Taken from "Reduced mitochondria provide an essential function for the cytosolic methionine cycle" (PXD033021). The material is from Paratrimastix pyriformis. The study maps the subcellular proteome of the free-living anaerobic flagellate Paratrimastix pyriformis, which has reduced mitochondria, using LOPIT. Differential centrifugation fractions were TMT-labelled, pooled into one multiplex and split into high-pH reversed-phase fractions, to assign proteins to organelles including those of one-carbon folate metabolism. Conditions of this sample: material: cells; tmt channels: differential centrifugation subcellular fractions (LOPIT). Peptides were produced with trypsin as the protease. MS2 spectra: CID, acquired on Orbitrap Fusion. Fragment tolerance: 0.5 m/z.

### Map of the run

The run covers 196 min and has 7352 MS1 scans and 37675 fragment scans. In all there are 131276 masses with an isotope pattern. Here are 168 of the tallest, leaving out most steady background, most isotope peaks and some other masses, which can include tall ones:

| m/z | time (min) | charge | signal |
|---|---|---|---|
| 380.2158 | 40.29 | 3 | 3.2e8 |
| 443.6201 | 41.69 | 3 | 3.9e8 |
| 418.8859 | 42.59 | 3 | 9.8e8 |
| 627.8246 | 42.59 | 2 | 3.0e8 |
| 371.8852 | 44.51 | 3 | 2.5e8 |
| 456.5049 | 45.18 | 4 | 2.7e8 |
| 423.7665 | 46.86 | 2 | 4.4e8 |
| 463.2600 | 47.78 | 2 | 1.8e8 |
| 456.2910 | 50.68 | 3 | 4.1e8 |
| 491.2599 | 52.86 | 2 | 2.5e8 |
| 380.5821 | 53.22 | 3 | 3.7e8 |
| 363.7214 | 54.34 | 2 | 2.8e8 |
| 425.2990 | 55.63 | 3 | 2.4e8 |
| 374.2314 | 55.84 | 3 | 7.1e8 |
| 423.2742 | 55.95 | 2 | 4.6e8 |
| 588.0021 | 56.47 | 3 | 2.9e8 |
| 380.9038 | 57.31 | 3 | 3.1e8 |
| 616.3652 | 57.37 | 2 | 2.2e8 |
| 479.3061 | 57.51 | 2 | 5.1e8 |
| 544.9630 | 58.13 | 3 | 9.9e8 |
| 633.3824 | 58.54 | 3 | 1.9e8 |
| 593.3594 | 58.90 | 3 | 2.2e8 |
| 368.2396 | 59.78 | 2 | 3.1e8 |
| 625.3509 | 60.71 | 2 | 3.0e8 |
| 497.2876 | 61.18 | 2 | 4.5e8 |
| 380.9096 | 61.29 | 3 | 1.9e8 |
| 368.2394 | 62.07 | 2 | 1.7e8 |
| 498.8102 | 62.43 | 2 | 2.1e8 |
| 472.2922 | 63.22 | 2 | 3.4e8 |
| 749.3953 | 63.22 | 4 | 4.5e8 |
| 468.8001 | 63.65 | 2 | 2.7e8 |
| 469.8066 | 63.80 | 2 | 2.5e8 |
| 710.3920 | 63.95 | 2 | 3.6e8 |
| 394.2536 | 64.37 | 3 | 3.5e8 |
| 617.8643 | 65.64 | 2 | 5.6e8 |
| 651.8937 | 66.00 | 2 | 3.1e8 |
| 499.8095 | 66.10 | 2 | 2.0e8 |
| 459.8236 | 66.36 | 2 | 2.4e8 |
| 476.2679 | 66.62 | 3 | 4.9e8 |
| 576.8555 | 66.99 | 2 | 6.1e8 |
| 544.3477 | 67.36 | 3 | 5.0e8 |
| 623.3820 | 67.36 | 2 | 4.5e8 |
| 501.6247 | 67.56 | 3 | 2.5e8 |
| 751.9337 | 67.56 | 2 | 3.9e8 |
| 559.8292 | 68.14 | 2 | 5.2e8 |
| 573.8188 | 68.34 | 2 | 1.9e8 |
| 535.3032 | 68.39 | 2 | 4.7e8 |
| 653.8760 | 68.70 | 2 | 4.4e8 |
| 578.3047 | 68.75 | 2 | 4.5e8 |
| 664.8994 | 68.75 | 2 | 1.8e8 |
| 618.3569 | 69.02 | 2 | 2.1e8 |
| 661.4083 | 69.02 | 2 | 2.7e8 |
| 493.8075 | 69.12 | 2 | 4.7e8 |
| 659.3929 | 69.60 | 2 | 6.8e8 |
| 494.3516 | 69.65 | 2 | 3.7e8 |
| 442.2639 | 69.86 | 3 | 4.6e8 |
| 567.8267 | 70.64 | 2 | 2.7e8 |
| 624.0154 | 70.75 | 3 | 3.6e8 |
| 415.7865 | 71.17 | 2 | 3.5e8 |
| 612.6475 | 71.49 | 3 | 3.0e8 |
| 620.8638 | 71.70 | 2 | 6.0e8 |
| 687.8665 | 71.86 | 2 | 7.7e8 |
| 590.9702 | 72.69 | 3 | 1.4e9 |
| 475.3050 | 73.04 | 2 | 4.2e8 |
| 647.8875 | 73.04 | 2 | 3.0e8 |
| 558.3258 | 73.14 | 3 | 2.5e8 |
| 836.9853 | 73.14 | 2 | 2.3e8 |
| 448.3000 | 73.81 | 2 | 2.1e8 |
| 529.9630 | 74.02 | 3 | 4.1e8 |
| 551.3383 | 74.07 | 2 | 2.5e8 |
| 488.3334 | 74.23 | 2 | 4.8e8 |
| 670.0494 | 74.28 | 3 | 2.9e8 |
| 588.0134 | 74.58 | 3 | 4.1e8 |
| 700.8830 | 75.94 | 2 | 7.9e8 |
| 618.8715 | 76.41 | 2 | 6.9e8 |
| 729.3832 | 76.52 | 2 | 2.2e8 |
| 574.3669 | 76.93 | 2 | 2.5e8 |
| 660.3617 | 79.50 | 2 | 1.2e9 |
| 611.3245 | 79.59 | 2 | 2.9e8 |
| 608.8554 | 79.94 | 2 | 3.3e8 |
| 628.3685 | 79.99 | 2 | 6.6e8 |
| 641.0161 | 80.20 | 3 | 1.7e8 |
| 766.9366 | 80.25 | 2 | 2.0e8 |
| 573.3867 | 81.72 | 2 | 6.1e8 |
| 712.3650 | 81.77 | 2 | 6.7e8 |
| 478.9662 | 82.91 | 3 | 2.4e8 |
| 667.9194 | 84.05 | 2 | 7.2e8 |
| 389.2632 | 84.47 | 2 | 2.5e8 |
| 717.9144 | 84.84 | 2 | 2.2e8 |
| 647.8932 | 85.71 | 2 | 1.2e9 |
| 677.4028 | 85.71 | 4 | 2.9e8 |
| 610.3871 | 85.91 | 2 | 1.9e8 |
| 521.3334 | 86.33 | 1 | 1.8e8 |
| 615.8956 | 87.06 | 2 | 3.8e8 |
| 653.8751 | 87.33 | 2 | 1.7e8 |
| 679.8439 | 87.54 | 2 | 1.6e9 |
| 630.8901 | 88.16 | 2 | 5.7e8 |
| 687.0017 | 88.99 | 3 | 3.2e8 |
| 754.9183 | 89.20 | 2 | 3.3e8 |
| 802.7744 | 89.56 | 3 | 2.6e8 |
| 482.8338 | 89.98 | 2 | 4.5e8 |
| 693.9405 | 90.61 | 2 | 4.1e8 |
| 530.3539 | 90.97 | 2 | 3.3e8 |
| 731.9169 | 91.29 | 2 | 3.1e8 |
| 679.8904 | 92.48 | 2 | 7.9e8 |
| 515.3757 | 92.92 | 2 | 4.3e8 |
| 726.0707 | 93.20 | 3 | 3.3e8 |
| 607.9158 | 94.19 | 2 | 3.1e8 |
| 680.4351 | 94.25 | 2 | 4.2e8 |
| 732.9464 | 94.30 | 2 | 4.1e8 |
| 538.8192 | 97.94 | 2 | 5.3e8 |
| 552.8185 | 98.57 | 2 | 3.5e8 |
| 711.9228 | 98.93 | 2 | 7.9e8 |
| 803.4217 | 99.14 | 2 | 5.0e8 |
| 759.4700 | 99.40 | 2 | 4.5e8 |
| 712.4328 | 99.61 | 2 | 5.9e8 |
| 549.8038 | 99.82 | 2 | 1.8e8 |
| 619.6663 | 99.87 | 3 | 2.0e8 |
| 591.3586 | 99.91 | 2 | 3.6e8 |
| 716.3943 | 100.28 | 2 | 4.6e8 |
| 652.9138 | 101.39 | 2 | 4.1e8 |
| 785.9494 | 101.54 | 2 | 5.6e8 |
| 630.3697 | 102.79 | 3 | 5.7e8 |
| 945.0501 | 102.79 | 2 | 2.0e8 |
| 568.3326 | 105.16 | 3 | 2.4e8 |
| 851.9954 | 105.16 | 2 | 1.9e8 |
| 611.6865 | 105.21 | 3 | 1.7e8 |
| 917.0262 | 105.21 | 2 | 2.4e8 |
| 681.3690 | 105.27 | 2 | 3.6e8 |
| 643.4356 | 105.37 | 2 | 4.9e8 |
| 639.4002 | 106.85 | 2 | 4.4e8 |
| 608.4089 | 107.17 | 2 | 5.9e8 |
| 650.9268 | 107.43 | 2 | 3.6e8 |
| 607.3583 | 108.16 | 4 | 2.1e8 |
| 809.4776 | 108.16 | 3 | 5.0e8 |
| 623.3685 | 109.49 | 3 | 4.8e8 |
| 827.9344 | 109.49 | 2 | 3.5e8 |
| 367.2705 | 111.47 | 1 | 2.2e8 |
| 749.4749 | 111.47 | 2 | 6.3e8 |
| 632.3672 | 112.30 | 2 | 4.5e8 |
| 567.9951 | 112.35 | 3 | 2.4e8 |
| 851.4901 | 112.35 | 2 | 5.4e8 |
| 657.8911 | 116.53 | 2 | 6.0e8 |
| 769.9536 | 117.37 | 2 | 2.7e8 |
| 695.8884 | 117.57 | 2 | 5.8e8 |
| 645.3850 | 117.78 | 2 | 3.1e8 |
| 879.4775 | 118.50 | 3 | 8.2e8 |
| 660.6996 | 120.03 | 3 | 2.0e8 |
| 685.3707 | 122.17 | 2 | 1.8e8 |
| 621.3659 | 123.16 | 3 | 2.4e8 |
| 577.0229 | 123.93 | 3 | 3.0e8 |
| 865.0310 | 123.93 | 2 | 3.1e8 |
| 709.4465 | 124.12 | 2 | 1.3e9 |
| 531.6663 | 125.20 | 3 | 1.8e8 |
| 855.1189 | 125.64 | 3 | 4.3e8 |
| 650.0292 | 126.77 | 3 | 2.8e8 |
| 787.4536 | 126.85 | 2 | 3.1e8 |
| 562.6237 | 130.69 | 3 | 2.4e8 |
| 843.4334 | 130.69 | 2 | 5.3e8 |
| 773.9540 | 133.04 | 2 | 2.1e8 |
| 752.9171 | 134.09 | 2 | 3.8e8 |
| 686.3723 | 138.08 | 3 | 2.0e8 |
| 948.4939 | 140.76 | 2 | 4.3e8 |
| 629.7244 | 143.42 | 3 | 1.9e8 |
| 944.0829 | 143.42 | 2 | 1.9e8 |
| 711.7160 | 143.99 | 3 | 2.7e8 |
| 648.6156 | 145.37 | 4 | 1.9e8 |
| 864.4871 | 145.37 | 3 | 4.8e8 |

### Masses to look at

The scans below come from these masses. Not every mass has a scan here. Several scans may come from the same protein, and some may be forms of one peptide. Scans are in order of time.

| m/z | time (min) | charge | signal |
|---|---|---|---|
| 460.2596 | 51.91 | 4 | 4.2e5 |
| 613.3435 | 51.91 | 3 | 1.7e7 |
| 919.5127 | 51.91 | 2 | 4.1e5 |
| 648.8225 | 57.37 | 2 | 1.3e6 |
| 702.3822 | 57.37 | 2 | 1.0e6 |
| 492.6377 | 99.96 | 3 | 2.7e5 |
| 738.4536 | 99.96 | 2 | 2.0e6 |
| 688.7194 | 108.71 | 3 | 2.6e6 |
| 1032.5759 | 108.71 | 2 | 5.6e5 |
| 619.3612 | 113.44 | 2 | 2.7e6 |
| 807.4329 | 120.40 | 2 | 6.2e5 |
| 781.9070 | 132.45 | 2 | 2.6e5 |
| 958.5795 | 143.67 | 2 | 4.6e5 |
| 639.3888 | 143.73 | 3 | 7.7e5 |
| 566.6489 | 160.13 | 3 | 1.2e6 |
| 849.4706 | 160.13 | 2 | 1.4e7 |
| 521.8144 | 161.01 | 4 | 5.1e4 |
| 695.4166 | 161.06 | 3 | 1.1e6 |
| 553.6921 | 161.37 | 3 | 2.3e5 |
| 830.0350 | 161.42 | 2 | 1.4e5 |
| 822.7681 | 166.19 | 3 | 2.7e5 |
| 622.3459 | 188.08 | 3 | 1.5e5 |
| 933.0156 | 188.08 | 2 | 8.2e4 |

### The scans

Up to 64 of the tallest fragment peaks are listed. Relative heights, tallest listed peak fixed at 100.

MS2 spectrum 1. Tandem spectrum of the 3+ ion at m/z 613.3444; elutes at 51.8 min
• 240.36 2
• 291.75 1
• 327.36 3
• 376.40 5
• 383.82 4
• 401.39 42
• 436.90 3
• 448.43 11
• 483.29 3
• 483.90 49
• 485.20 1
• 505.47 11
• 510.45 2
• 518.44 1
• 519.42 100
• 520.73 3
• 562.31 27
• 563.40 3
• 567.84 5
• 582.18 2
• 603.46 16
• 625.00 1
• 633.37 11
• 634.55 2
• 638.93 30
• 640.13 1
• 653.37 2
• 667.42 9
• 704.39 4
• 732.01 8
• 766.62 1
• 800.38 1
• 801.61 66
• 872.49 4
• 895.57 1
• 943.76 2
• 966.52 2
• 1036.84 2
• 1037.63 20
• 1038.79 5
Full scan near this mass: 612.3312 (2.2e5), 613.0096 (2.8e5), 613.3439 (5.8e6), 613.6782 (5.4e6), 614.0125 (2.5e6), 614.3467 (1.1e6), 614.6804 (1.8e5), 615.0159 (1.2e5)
Peak assignments: 376.40 is y1 | 505.47 is y2 | 562.31 is y3 | 633.37 is y4 | 704.39 is y5 | 801.61 is y6 | 401.39 is y6^2 | 872.49 is y7 | 436.90 is y7^2 | 653.37 is b4 | 327.36 is b4^2 | 383.82 is b5^2 | 448.43 is b6^2 | 966.52 is b7 | 483.90 is b7^2 | 1037.63 is b8 | 519.42 is b8^2 | 567.84 is b9^2 | 603.46 is b10^2 | 638.93 is b11^2 | 667.42 is b12^2 | 732.01 is b13^2 or y13-H2O^2 | 563.40 is y3 isotope | 634.55 is y4 isotope | 1038.79 is b8 isotope
Best candidate: [+229.1629]-QSHALEAAPAAGEK[+229.1629]
Assignment confidence: almost certain, 99%
Protein: Uncharacterized protein (PAPYR_11318, A0ABQ8U5T1)

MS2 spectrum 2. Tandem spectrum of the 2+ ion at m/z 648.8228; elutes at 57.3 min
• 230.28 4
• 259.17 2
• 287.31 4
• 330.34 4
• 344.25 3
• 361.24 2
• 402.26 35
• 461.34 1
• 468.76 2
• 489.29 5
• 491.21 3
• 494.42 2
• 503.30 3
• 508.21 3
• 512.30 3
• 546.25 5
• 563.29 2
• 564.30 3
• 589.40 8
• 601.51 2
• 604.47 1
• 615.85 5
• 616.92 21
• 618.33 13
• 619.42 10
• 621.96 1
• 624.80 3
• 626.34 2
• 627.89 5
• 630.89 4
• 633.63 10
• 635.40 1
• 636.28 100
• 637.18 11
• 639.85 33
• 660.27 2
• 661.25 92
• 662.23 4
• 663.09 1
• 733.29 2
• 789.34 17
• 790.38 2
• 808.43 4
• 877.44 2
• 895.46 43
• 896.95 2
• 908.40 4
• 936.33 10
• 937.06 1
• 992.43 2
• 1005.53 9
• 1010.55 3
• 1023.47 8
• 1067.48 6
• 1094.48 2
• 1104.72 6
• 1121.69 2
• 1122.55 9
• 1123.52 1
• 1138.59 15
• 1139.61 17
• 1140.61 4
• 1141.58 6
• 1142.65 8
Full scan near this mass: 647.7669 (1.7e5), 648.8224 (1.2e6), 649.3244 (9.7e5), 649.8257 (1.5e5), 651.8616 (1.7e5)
Peak assignments: 361.24 is y3 | 508.21 is y4 | 636.28 is y5 | 808.43 is y7 | 895.46 is y8 | 1010.55 is y9 | 287.31 is b1 | 402.26 is b2 | 489.29 is b3 | 546.25 is b4 | 661.25 is b5 | 789.34 is b6 | 936.33 is b7 | 1023.47 is b8 | 1122.55 is b9 | 344.25 is y3-NH3 | 491.21 is y4-NH3 | 618.33 is y5-H2O | 733.29 is y6-H2O | 877.44 is y8-H2O | 1005.53 is b8-H2O | 259.17 is a1 | 908.40 is a7 | 639.85 is precursor-H2O^2 | 637.18 is y5 isotope | 662.23 is b5 isotope | 1123.52 is b9 isotope
Best candidate: [+229.1629]-GDSGDQFSVR
Assignment confidence: almost certain, 99%
Protein: Zinc finger protein (PAPYR_7974, A0ABQ8UBK3)

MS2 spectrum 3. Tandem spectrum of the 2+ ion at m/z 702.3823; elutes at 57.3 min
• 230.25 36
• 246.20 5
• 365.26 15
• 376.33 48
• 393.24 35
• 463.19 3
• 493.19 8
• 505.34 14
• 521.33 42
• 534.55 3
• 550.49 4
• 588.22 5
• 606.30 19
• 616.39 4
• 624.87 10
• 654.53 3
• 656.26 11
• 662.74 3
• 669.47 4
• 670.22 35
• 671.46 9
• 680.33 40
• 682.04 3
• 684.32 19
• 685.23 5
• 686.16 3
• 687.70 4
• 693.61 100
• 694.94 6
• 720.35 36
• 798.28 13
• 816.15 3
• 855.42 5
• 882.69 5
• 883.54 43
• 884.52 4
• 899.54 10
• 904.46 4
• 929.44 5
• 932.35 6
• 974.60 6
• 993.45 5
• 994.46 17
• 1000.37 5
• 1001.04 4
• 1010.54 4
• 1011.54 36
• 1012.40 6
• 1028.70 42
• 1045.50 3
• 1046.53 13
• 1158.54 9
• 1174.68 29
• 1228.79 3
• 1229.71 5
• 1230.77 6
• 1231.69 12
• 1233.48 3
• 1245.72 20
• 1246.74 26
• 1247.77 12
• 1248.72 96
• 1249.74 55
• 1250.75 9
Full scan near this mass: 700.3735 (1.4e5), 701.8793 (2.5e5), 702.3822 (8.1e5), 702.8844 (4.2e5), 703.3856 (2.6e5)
Peak assignments: 376.33 is y1 | 505.34 is y2 | 606.30 is y3 | 720.35 is y4 | 883.54 is y5 | 1011.54 is y6 | 393.24 is b1 | 521.33 is b2 | 684.32 is b3 | 798.28 is b4 | 899.54 is b5 | 993.45 is y6-H2O | 994.46 is y6-NH3 | 1010.54 is b6-H2O | 365.26 is a1 | 493.19 is a2 | 656.26 is a3 | 693.61 is precursor-H2O^2 | 685.23 is b3 isotope | 884.52 is y5 isotope | 1012.40 is y6 isotope
Best candidate: [+229.1629]-YQYNTEK[+229.1629]
Assignment confidence: almost certain, 99%
Protein: Transcription initiation factor TFIID subunit 12 (PAPYR_9795, A0ABQ8UBR0)

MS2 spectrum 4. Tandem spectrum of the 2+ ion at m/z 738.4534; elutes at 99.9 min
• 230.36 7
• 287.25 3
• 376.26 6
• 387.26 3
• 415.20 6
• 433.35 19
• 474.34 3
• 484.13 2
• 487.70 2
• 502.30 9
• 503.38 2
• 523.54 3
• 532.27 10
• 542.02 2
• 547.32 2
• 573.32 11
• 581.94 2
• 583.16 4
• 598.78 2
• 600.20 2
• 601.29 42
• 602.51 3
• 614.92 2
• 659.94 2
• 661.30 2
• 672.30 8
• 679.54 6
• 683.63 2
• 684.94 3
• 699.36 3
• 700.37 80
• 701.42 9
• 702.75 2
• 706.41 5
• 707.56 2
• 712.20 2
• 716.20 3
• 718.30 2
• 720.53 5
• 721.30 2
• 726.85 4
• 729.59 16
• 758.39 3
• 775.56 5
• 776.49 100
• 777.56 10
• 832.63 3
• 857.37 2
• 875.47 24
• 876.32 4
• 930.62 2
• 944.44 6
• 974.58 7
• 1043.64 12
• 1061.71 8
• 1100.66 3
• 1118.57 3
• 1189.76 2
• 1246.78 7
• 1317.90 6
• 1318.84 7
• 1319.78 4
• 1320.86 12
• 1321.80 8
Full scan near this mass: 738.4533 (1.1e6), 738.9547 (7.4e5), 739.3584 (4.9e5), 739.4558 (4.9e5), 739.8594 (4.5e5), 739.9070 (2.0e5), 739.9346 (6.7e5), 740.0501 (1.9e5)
Peak assignments: 376.26 is y1 | 433.35 is y2 | 532.27 is y3 | 679.54 is y4 | 776.49 is y5 | 875.47 is y6 | 974.58 is y7 | 1061.71 is y8 | 1189.76 is y9 | 287.25 is b1 | 502.30 is b3 | 601.29 is b4 | 700.37 is b5 | 944.44 is b7 | 1043.64 is b8 | 1100.66 is b9 | 661.30 is y4-H2O | 484.13 is b3-H2O | 387.26 is a2 | 474.34 is a3 | 573.32 is a4 | 672.30 is a5 | 729.59 is precursor-H2O^2 | 503.38 is b3 isotope | 701.42 is b5 isotope | 777.56 is y5 isotope | 876.32 is y6 isotope
Best candidate: [+229.1629]-GQSVVPFVGK[+229.1629]
Assignment confidence: almost certain, 99%
Protein: Inosine triphosphate pyrophosphatase (PAPYR_8780, A0ABQ8UFI1)

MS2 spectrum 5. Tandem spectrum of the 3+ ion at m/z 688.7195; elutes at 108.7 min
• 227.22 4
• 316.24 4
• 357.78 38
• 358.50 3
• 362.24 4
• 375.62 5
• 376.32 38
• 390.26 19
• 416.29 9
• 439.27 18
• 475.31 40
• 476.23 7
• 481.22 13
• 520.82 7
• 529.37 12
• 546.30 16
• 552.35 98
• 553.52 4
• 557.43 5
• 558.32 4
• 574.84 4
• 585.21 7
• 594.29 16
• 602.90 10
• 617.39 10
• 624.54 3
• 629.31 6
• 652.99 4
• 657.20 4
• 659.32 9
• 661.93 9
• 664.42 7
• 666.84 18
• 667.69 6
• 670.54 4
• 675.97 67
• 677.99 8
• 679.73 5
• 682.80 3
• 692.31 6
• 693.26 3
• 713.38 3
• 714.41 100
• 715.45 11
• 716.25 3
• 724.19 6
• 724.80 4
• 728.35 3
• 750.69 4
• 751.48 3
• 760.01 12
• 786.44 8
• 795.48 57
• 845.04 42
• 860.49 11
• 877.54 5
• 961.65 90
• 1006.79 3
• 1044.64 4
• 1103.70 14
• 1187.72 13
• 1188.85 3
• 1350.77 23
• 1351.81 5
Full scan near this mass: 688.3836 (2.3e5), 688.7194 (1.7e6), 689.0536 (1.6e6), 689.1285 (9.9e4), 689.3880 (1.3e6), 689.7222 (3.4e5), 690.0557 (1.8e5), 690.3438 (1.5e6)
Peak assignments: 376.32 is y1 | 475.31 is y2 | 546.30 is y3 | 617.39 is y4 | 714.41 is y5 | 357.78 is y5^2 | 877.54 is y6 | 439.27 is y6^2 | 1006.79 is y7 | 1103.70 is y8 | 552.35 is y8^2 | 602.90 is y9^2 | 416.29 is b2 | 529.37 is b3 | 692.31 is b4 | 860.49 is b6 | 961.65 is b7 | 481.22 is b7^2 | 1187.72 is b9 | 1350.77 is b10 | 675.97 is b10^2 | 795.48 is b13^2 | 845.04 is b14^2 | 520.82 is b8-H2O^2 | 666.84 is b10-H2O^2 | 786.44 is b13-H2O^2 | 664.42 is a4 | 476.23 is y2 isotope | 693.26 is b4 isotope | 715.45 is y5 isotope | 1188.85 is b9 isotope | 1351.81 is b10 isotope
Best candidate: [+229.1629]-ADLYPATPEYPAAVK[+229.1629]
Assignment confidence: almost certain, 99%
Protein: MYND-type domain-containing protein (PAPYR_369, A0ABQ8UVK3)

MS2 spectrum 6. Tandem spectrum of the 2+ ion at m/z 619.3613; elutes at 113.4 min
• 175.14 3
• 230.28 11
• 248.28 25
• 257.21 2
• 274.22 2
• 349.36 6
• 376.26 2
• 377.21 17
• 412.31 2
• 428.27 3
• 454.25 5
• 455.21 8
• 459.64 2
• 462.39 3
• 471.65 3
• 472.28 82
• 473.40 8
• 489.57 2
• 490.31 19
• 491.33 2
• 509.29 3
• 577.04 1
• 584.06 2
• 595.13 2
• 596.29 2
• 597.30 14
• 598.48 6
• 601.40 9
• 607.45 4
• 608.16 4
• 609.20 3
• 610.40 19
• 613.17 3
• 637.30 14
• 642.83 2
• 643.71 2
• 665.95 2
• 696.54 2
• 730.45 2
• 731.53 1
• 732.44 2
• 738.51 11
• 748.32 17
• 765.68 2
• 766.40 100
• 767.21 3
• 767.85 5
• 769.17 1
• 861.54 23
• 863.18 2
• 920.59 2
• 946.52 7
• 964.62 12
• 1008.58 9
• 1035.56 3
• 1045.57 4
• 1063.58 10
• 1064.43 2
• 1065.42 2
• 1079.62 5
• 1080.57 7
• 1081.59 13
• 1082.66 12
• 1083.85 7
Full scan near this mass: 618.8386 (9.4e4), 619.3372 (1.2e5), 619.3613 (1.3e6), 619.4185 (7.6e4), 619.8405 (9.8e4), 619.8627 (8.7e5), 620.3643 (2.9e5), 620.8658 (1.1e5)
Peak assignments: 175.14 is y1 | 274.22 is y2 | 472.28 is y4 | 601.40 is y5 | 748.32 is y6 | 861.54 is y7 | 377.21 is b1 | 490.31 is b2 | 637.30 is b3 | 766.40 is b4 | 964.62 is b6 | 1063.58 is b7 | 454.25 is y4-H2O | 455.21 is y4-NH3 | 730.45 is y6-H2O | 946.52 is b6-H2O | 1045.57 is b7-H2O | 349.36 is a1 | 462.39 is a2 | 1035.56 is a7 | 610.40 is precursor-H2O^2 | 473.40 is y4 isotope | 491.33 is b2 isotope | 731.53 is y6-H2O isotope | 767.21 is b4 isotope | 1064.43 is b7 isotope
Best candidate: [+229.1629]-FLFEPTVR
Assignment confidence: almost certain, 99%
Protein: MYND-type domain-containing protein (PAPYR_369, A0ABQ8UVK3)

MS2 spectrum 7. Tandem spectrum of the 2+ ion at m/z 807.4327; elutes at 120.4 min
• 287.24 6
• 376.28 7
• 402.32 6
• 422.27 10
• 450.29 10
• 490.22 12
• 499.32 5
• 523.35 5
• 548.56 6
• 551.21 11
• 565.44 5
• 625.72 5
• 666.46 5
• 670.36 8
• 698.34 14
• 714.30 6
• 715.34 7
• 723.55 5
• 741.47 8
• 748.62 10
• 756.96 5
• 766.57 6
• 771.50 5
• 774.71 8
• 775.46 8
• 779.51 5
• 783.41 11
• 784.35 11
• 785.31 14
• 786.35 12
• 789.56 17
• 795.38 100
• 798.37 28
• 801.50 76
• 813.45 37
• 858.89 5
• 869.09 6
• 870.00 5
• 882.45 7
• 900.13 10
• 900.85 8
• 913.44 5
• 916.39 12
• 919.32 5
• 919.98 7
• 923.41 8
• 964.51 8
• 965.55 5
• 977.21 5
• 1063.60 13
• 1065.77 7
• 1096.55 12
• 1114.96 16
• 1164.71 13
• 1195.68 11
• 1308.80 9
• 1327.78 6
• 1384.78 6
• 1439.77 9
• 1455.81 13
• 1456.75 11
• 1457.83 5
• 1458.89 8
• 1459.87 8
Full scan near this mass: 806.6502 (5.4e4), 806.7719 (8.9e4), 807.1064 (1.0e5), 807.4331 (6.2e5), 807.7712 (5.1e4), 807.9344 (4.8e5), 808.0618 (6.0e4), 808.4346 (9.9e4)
Peak assignments: 801.50 is y7 | 916.39 is y8 | 1063.60 is y9 | 1164.71 is y10 | 1327.78 is y11 | 287.24 is b1 | 450.29 is b2 | 551.21 is b3 | 698.34 is b4 | 813.45 is b5 | 1096.55 is b8 | 1195.68 is b9 | 1308.80 is b10 | 1439.77 is b11 | 402.32 is y3-NH3 | 783.41 is y7-H2O | 795.38 is b5-H2O | 882.45 is b6-H2O | 422.27 is a2 | 523.35 is a3 | 670.36 is a4 | 798.37 is precursor-H2O^2
Best candidate: [+229.1629]-GYTFDSPVVLMR
Assignment confidence: almost certain, 99%
Protein: Uncharacterized protein (PAPYR_6421, A0ABQ8UMB6)

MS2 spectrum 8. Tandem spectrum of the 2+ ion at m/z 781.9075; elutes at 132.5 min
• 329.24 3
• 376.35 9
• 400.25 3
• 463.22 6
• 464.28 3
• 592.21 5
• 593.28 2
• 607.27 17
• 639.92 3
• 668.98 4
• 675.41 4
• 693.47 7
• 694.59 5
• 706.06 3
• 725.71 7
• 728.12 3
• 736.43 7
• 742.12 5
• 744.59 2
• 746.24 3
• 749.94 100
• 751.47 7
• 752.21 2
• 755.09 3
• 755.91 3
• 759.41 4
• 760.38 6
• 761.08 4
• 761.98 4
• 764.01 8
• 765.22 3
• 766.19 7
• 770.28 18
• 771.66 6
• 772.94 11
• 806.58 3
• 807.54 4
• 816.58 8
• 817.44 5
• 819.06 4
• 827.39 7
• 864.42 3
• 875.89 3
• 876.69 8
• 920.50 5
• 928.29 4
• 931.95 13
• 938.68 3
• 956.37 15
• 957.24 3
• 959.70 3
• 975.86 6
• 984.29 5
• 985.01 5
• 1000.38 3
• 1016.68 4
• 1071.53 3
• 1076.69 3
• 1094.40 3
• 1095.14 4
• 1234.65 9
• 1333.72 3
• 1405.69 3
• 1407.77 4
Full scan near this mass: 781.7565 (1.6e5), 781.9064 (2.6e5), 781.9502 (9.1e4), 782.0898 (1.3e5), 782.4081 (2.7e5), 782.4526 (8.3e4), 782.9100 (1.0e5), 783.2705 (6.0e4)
Peak assignments: 827.39 is y7 | 956.37 is y8 | 1071.53 is y9 | 1234.65 is y10 | 329.24 is b1 | 607.27 is b3 | 736.43 is b4 | 807.54 is b5 | 920.50 is b6 | 1094.40 is b8 | 772.94 is precursor-H2O^2 | 957.24 is y8 isotope
Best candidate: [+229.1629]-VYDEAISSFFR
Assignment confidence: almost certain, 99%
Protein: Tubulin epsilon chain (PAPYR_1557, A0ABQ8USR3)

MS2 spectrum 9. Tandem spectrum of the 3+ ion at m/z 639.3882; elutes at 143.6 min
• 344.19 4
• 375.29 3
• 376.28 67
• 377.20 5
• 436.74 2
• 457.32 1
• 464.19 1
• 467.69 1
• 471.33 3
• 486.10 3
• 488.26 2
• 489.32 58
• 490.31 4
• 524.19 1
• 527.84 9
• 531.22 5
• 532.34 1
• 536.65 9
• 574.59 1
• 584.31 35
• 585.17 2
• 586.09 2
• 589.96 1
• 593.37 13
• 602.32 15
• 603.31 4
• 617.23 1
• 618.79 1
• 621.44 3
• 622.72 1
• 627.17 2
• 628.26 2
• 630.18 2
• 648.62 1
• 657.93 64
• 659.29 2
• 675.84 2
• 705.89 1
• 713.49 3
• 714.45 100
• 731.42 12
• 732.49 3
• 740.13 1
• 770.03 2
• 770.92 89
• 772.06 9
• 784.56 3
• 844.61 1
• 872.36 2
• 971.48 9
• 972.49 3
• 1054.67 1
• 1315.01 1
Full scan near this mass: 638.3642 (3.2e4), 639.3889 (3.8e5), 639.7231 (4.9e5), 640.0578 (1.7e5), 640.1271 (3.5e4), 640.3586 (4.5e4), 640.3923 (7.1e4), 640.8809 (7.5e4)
Peak assignments: 376.28 is y1 | 489.32 is y2 | 602.32 is y3 | 731.42 is y4 | 531.22 is b3 | 628.26 is b4 | 872.36 is b6 | 971.48 is b7 | 486.10 is b7^2 | 536.65 is b8^2 | 593.37 is b9^2 | 657.93 is b10^2 | 714.45 is b11^2 | 770.92 is b12^2 | 471.33 is y2-H2O | 713.49 is y4-H2O | 784.56 is y12-H2O^2 | 527.84 is b8-H2O^2 | 584.31 is b9-H2O^2 or y3-H2O | 377.20 is y1 isotope | 490.31 is y2 isotope | 532.34 is b3 isotope | 603.31 is y3 isotope | 732.49 is y4 isotope | 972.49 is b7 isotope
Best candidate: [+229.1629]-TAEPPFVTLELIK[+229.1629]
Assignment confidence: almost certain, 99%
Protein: Transcription initiation factor TFIID subunit 12 (PAPYR_9795, A0ABQ8UBR0)

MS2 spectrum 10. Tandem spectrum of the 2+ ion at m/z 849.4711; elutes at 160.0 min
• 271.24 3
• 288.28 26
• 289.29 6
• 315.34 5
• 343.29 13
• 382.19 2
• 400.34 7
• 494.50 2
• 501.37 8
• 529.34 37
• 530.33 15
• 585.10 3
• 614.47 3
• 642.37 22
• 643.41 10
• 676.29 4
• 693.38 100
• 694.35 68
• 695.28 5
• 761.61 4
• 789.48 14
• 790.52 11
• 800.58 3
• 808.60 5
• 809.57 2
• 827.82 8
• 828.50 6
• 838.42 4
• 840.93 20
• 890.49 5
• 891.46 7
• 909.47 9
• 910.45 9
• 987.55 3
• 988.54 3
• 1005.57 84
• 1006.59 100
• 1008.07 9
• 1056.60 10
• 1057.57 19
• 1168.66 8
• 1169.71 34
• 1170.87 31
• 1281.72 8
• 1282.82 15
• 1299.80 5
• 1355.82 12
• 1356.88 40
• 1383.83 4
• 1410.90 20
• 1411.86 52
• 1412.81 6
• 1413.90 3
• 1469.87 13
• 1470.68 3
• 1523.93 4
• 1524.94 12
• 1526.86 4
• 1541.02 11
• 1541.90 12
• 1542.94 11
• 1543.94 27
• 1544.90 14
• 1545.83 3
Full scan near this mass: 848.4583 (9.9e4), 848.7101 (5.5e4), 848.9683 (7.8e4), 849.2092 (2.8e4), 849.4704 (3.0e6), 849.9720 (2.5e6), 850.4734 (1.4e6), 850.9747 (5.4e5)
Peak assignments: 288.28 is y2 | 530.33 is y4 | 693.38 is y5 | 909.47 is y7 | 1056.60 is y8 | 1169.71 is y9 | 1355.82 is y11 | 343.29 is b1 | 400.34 is b2 | 529.34 is b3 | 642.37 is b4 | 789.48 is b5 | 890.49 is b6 | 1005.57 is b7 | 1168.66 is b8 | 1281.72 is b9 | 1410.90 is b10 | 1523.93 is b11 | 271.24 is y2-NH3 | 676.29 is y5-NH3 | 891.46 is y7-H2O | 382.19 is b2-H2O | 987.55 is b7-H2O | 315.34 is a1 | 501.37 is a3 | 614.47 is a4 | 761.61 is a5 | 643.41 is b4 isotope | 1170.87 is y9 isotope
Best candidate: [+229.1629]-LGELFTDYLELR
Assignment confidence: almost certain, 99%
Protein: Uncharacterized protein (PAPYR_11318, A0ABQ8U5T1)

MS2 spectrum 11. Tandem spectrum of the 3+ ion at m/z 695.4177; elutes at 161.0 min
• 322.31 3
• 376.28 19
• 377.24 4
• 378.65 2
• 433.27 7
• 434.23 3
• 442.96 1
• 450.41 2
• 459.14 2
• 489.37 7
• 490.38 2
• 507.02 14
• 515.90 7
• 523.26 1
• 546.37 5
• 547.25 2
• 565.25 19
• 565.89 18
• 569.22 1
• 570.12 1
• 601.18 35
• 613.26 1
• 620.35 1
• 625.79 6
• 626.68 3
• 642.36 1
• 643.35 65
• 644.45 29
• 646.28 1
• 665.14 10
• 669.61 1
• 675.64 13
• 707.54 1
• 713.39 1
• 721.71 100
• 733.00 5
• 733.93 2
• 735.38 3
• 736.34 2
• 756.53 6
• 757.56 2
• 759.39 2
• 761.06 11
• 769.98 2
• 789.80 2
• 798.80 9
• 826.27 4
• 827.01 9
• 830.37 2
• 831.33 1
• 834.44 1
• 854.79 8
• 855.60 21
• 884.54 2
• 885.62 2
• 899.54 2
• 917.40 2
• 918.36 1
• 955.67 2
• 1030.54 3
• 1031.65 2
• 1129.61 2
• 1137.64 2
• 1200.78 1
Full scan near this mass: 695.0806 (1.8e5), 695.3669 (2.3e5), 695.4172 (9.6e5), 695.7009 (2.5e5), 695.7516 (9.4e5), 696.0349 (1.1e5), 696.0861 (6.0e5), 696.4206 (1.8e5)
Peak assignments: 376.28 is y1 | 489.37 is y2 | 546.37 is y3 | 643.35 is y4 | 322.31 is y4^2 | 756.53 is y5 | 884.54 is y6 | 830.37 is b6 | 1030.54 is b8 | 515.90 is b8^2 | 1129.61 is b9 | 565.25 is b9^2 | 601.18 is b10^2 | 665.14 is b11^2 | 721.71 is b12^2 | 798.80 is b14^2 | 854.79 is b15^2 | 507.02 is b8-H2O^2 | 761.06 is b13-H2O^2 | 377.24 is y1 isotope | 490.38 is y2 isotope | 644.45 is y4 isotope | 757.56 is y5 isotope | 831.33 is b6 isotope | 1031.65 is b8 isotope
Best candidate: [+229.1629]-TEDALASLVAQLPGLK[+229.1629]
Assignment confidence: almost certain, 99%
Protein: MYND-type domain-containing protein (PAPYR_369, A0ABQ8UVK3)

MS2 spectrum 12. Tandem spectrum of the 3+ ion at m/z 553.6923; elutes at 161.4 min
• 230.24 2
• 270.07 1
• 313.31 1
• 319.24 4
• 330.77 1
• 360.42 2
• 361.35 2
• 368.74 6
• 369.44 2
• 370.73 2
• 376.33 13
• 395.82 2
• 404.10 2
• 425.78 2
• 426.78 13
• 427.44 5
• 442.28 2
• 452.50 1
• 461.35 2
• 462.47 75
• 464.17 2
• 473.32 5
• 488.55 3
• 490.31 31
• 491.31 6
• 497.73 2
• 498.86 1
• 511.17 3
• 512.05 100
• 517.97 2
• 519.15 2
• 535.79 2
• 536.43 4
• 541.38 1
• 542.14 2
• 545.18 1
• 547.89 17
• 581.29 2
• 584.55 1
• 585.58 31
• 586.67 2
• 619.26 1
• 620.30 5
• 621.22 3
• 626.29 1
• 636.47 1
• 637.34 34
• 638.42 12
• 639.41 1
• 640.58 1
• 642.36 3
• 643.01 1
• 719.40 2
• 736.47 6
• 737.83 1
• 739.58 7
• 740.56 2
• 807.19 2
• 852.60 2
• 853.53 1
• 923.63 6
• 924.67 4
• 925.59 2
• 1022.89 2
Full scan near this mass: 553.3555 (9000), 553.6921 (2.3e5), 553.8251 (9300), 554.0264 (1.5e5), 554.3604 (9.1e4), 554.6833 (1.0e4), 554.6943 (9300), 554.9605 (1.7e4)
Peak assignments: 376.33 is y1 | 490.31 is y2 | 637.34 is y3 | 319.24 is y3^2 | 736.47 is y4 | 368.74 is y4^2 | 442.28 is b2 | 739.58 is b5 | 852.60 is b6 | 426.78 is b6^2 | 923.63 is b7 | 462.47 is b7^2 | 512.05 is b8^2 | 585.58 is b9^2 | 642.36 is b10^2 | 473.32 is y2-NH3 | 620.30 is y3-NH3 | 547.89 is precursor-H2O^3 | 491.31 is y2 isotope | 621.22 is y3-NH3 isotope | 638.42 is y3 isotope | 740.56 is b5 isotope | 853.53 is b6 isotope | 924.67 is b7 isotope
Best candidate: [+229.1629]-LVPSLLAVFNK[+229.1629]
Assignment confidence: almost certain, 99%
Protein: Guanine nucleotide-binding protein subunit beta-like protein (PAPYR_10932, A0ABQ8U4W1)

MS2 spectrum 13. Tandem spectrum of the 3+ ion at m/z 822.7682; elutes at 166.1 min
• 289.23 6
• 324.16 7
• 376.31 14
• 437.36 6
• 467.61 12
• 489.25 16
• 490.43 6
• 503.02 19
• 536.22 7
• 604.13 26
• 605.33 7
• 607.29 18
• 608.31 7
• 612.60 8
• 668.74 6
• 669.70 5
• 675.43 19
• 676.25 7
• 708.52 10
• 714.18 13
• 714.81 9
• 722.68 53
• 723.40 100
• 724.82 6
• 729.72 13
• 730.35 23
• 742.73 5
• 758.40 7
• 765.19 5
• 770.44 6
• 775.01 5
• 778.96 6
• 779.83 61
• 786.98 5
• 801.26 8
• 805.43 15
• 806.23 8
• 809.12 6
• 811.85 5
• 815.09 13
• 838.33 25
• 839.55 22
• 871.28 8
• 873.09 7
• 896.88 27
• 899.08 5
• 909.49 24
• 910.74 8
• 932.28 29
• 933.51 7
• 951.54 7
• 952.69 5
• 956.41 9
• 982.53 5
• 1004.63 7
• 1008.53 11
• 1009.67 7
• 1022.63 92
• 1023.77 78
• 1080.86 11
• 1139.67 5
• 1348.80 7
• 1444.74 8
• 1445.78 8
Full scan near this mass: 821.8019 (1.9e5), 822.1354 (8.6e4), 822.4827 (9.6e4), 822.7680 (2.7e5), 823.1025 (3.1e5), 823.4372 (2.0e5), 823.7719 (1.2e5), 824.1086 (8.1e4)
Peak assignments: 289.23 is y2 | 489.25 is y4 | 604.13 is y5 | 675.43 is y6 | 838.33 is y7 | 909.49 is y8 | 1008.53 is y9 | 1444.74 is y13 | 722.68 is y13^2 | 758.40 is y14^2 | 809.12 is y15^2 | 951.54 is b6 | 1022.63 is b7 | 730.35 is b11^2 | 779.83 is b12^2 | 815.09 is b13^2 | 896.88 is b14^2 | 932.28 is b15^2 | 1004.63 is b7-H2O | 770.44 is b12-H2O^2 | 1080.86 is b18-H2O^2 | 490.43 is y4 isotope | 605.33 is y5 isotope | 676.25 is y6 isotope | 1009.67 is y9 isotope | 1445.78 is y13 isotope
Best candidate: [+229.1629]-WLSSFTAPPELVAYADSLNR
Assignment confidence: almost certain, 99%
Protein: Guanine nucleotide-binding protein subunit beta-like protein (PAPYR_10932, A0ABQ8U4W1)

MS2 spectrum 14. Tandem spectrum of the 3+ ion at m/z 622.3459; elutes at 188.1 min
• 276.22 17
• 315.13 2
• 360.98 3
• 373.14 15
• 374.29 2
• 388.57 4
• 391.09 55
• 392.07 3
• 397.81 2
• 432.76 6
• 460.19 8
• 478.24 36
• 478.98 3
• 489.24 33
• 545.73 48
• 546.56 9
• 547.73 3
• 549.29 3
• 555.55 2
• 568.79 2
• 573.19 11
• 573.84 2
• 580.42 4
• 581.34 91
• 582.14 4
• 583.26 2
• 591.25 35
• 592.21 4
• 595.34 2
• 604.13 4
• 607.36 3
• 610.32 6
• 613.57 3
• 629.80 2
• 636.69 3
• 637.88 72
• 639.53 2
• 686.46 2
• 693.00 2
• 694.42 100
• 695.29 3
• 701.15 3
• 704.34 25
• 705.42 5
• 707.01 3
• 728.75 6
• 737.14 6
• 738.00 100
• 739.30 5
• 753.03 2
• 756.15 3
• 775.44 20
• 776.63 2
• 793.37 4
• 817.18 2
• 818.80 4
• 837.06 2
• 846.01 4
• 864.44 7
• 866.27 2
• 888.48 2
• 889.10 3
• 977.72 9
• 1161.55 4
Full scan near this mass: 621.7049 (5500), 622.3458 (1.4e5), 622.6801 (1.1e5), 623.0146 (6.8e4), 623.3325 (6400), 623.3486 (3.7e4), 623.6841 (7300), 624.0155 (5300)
Peak assignments: 276.22 is y2 | 391.09 is y3 | 478.24 is y4 | 591.25 is y5 | 704.34 is y6 | 775.44 is y7 | 888.48 is y8 | 793.37 is b5 | 864.44 is b6 | 977.72 is b7 | 489.24 is b7^2 | 545.73 is b8^2 | 1161.55 is b9 | 581.34 is b9^2 | 637.88 is b10^2 | 694.42 is b11^2 | 738.00 is b12^2 | 846.01 is b14^2 | 373.14 is y3-H2O | 460.19 is y4-H2O | 573.19 is y5-H2O | 374.29 is y3-H2O isotope | 392.07 is y3 isotope | 592.21 is y5 isotope | 705.42 is y6 isotope | 776.63 is y7 isotope
Best candidate: [+229.1629]-DAFTEALLAIISDTR
Assignment confidence: almost certain, 99%
Protein: Guanine nucleotide-binding protein subunit beta-like protein (PAPYR_10932, A0ABQ8U4W1)

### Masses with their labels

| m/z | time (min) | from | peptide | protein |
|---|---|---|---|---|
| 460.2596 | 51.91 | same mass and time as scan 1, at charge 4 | [+229.1629]-QSHALEAAPAAGEK[+229.1629] | Uncharacterized protein (A0ABQ8U5T1) |
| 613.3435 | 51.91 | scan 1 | [+229.1629]-QSHALEAAPAAGEK[+229.1629] | Uncharacterized protein (A0ABQ8U5T1) |
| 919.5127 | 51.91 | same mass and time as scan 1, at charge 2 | [+229.1629]-QSHALEAAPAAGEK[+229.1629] | Uncharacterized protein (A0ABQ8U5T1) |
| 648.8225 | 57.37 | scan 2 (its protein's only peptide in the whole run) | [+229.1629]-GDSGDQFSVR | Zinc finger protein (A0ABQ8UBK3) (rests on one peptide) |
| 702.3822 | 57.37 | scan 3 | [+229.1629]-YQYNTEK[+229.1629] | Transcription initiation factor TFIID subunit 12 (A0ABQ8UBR0) |
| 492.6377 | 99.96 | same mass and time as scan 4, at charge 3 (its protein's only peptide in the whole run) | [+229.1629]-GQSVVPFVGK[+229.1629] | Inosine triphosphate pyrophosphatase (A0ABQ8UFI1) (rests on one peptide) |
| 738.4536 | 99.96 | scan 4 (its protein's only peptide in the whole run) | [+229.1629]-GQSVVPFVGK[+229.1629] | Inosine triphosphate pyrophosphatase (A0ABQ8UFI1) (rests on one peptide) |
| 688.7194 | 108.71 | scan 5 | [+229.1629]-ADLYPATPEYPAAVK[+229.1629] | MYND-type domain-containing protein (A0ABQ8UVK3) |
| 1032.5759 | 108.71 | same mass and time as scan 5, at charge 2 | [+229.1629]-ADLYPATPEYPAAVK[+229.1629] | MYND-type domain-containing protein (A0ABQ8UVK3) |
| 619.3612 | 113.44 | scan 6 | [+229.1629]-FLFEPTVR | MYND-type domain-containing protein (A0ABQ8UVK3) |
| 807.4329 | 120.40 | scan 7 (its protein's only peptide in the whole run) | [+229.1629]-GYTFDSPVVLMR | Uncharacterized protein (A0ABQ8UMB6) (rests on one peptide) |
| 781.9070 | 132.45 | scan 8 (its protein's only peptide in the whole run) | [+229.1629]-VYDEAISSFFR | Tubulin epsilon chain (A0ABQ8USR3) (rests on one peptide) |
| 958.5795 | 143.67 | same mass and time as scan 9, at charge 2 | [+229.1629]-TAEPPFVTLELIK[+229.1629] | Transcription initiation factor TFIID subunit 12 (A0ABQ8UBR0) |
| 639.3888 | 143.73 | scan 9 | [+229.1629]-TAEPPFVTLELIK[+229.1629] | Transcription initiation factor TFIID subunit 12 (A0ABQ8UBR0) |
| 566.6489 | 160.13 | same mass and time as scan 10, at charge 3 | [+229.1629]-LGELFTDYLELR | Uncharacterized protein (A0ABQ8U5T1) |
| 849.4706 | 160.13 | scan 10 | [+229.1629]-LGELFTDYLELR | Uncharacterized protein (A0ABQ8U5T1) |
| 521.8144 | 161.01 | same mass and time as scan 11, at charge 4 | [+229.1629]-TEDALASLVAQLPGLK[+229.1629] | MYND-type domain-containing protein (A0ABQ8UVK3) |
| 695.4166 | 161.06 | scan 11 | [+229.1629]-TEDALASLVAQLPGLK[+229.1629] | MYND-type domain-containing protein (A0ABQ8UVK3) |
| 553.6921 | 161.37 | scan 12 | [+229.1629]-LVPSLLAVFNK[+229.1629] | Guanine nucleotide-binding protein subunit beta-like protein (A0ABQ8U4W1) |
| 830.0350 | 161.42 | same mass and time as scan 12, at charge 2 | [+229.1629]-LVPSLLAVFNK[+229.1629] | Guanine nucleotide-binding protein subunit beta-like protein (A0ABQ8U4W1) |
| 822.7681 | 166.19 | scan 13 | [+229.1629]-WLSSFTAPPELVAYADSLNR | Guanine nucleotide-binding protein subunit beta-like protein (A0ABQ8U4W1) |
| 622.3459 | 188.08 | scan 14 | [+229.1629]-DAFTEALLAIISDTR | Guanine nucleotide-binding protein subunit beta-like protein (A0ABQ8U4W1) |
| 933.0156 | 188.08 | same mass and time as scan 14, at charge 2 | [+229.1629]-DAFTEALLAIISDTR | Guanine nucleotide-binding protein subunit beta-like protein (A0ABQ8U4W1) |

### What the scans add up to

- Scans 1 and 10: 2 peptides of Uncharacterized protein (PAPYR_11318, A0ABQ8U5T1). These scans cover residues 83-94 and 96-109 of its 336 residues.
- Scans 3 and 9: 2 peptides of Transcription initiation factor TFIID subunit 12 (PAPYR_9795, A0ABQ8UBR0). These scans cover residues 39-45 and 54-66 of its 353 residues.
- Scans 5, 6 and 11: 3 peptides of MYND-type domain-containing protein (PAPYR_369, A0ABQ8UVK3). These scans cover residues 274-281, 367-382 and 538-552 of its 643 residues.
- Scans 12, 13 and 14: 3 peptides of Guanine nucleotide-binding protein subunit beta-like protein (PAPYR_10932, A0ABQ8U4W1). These scans cover residues 74-88, 117-127 and 226-245 of its 653 residues.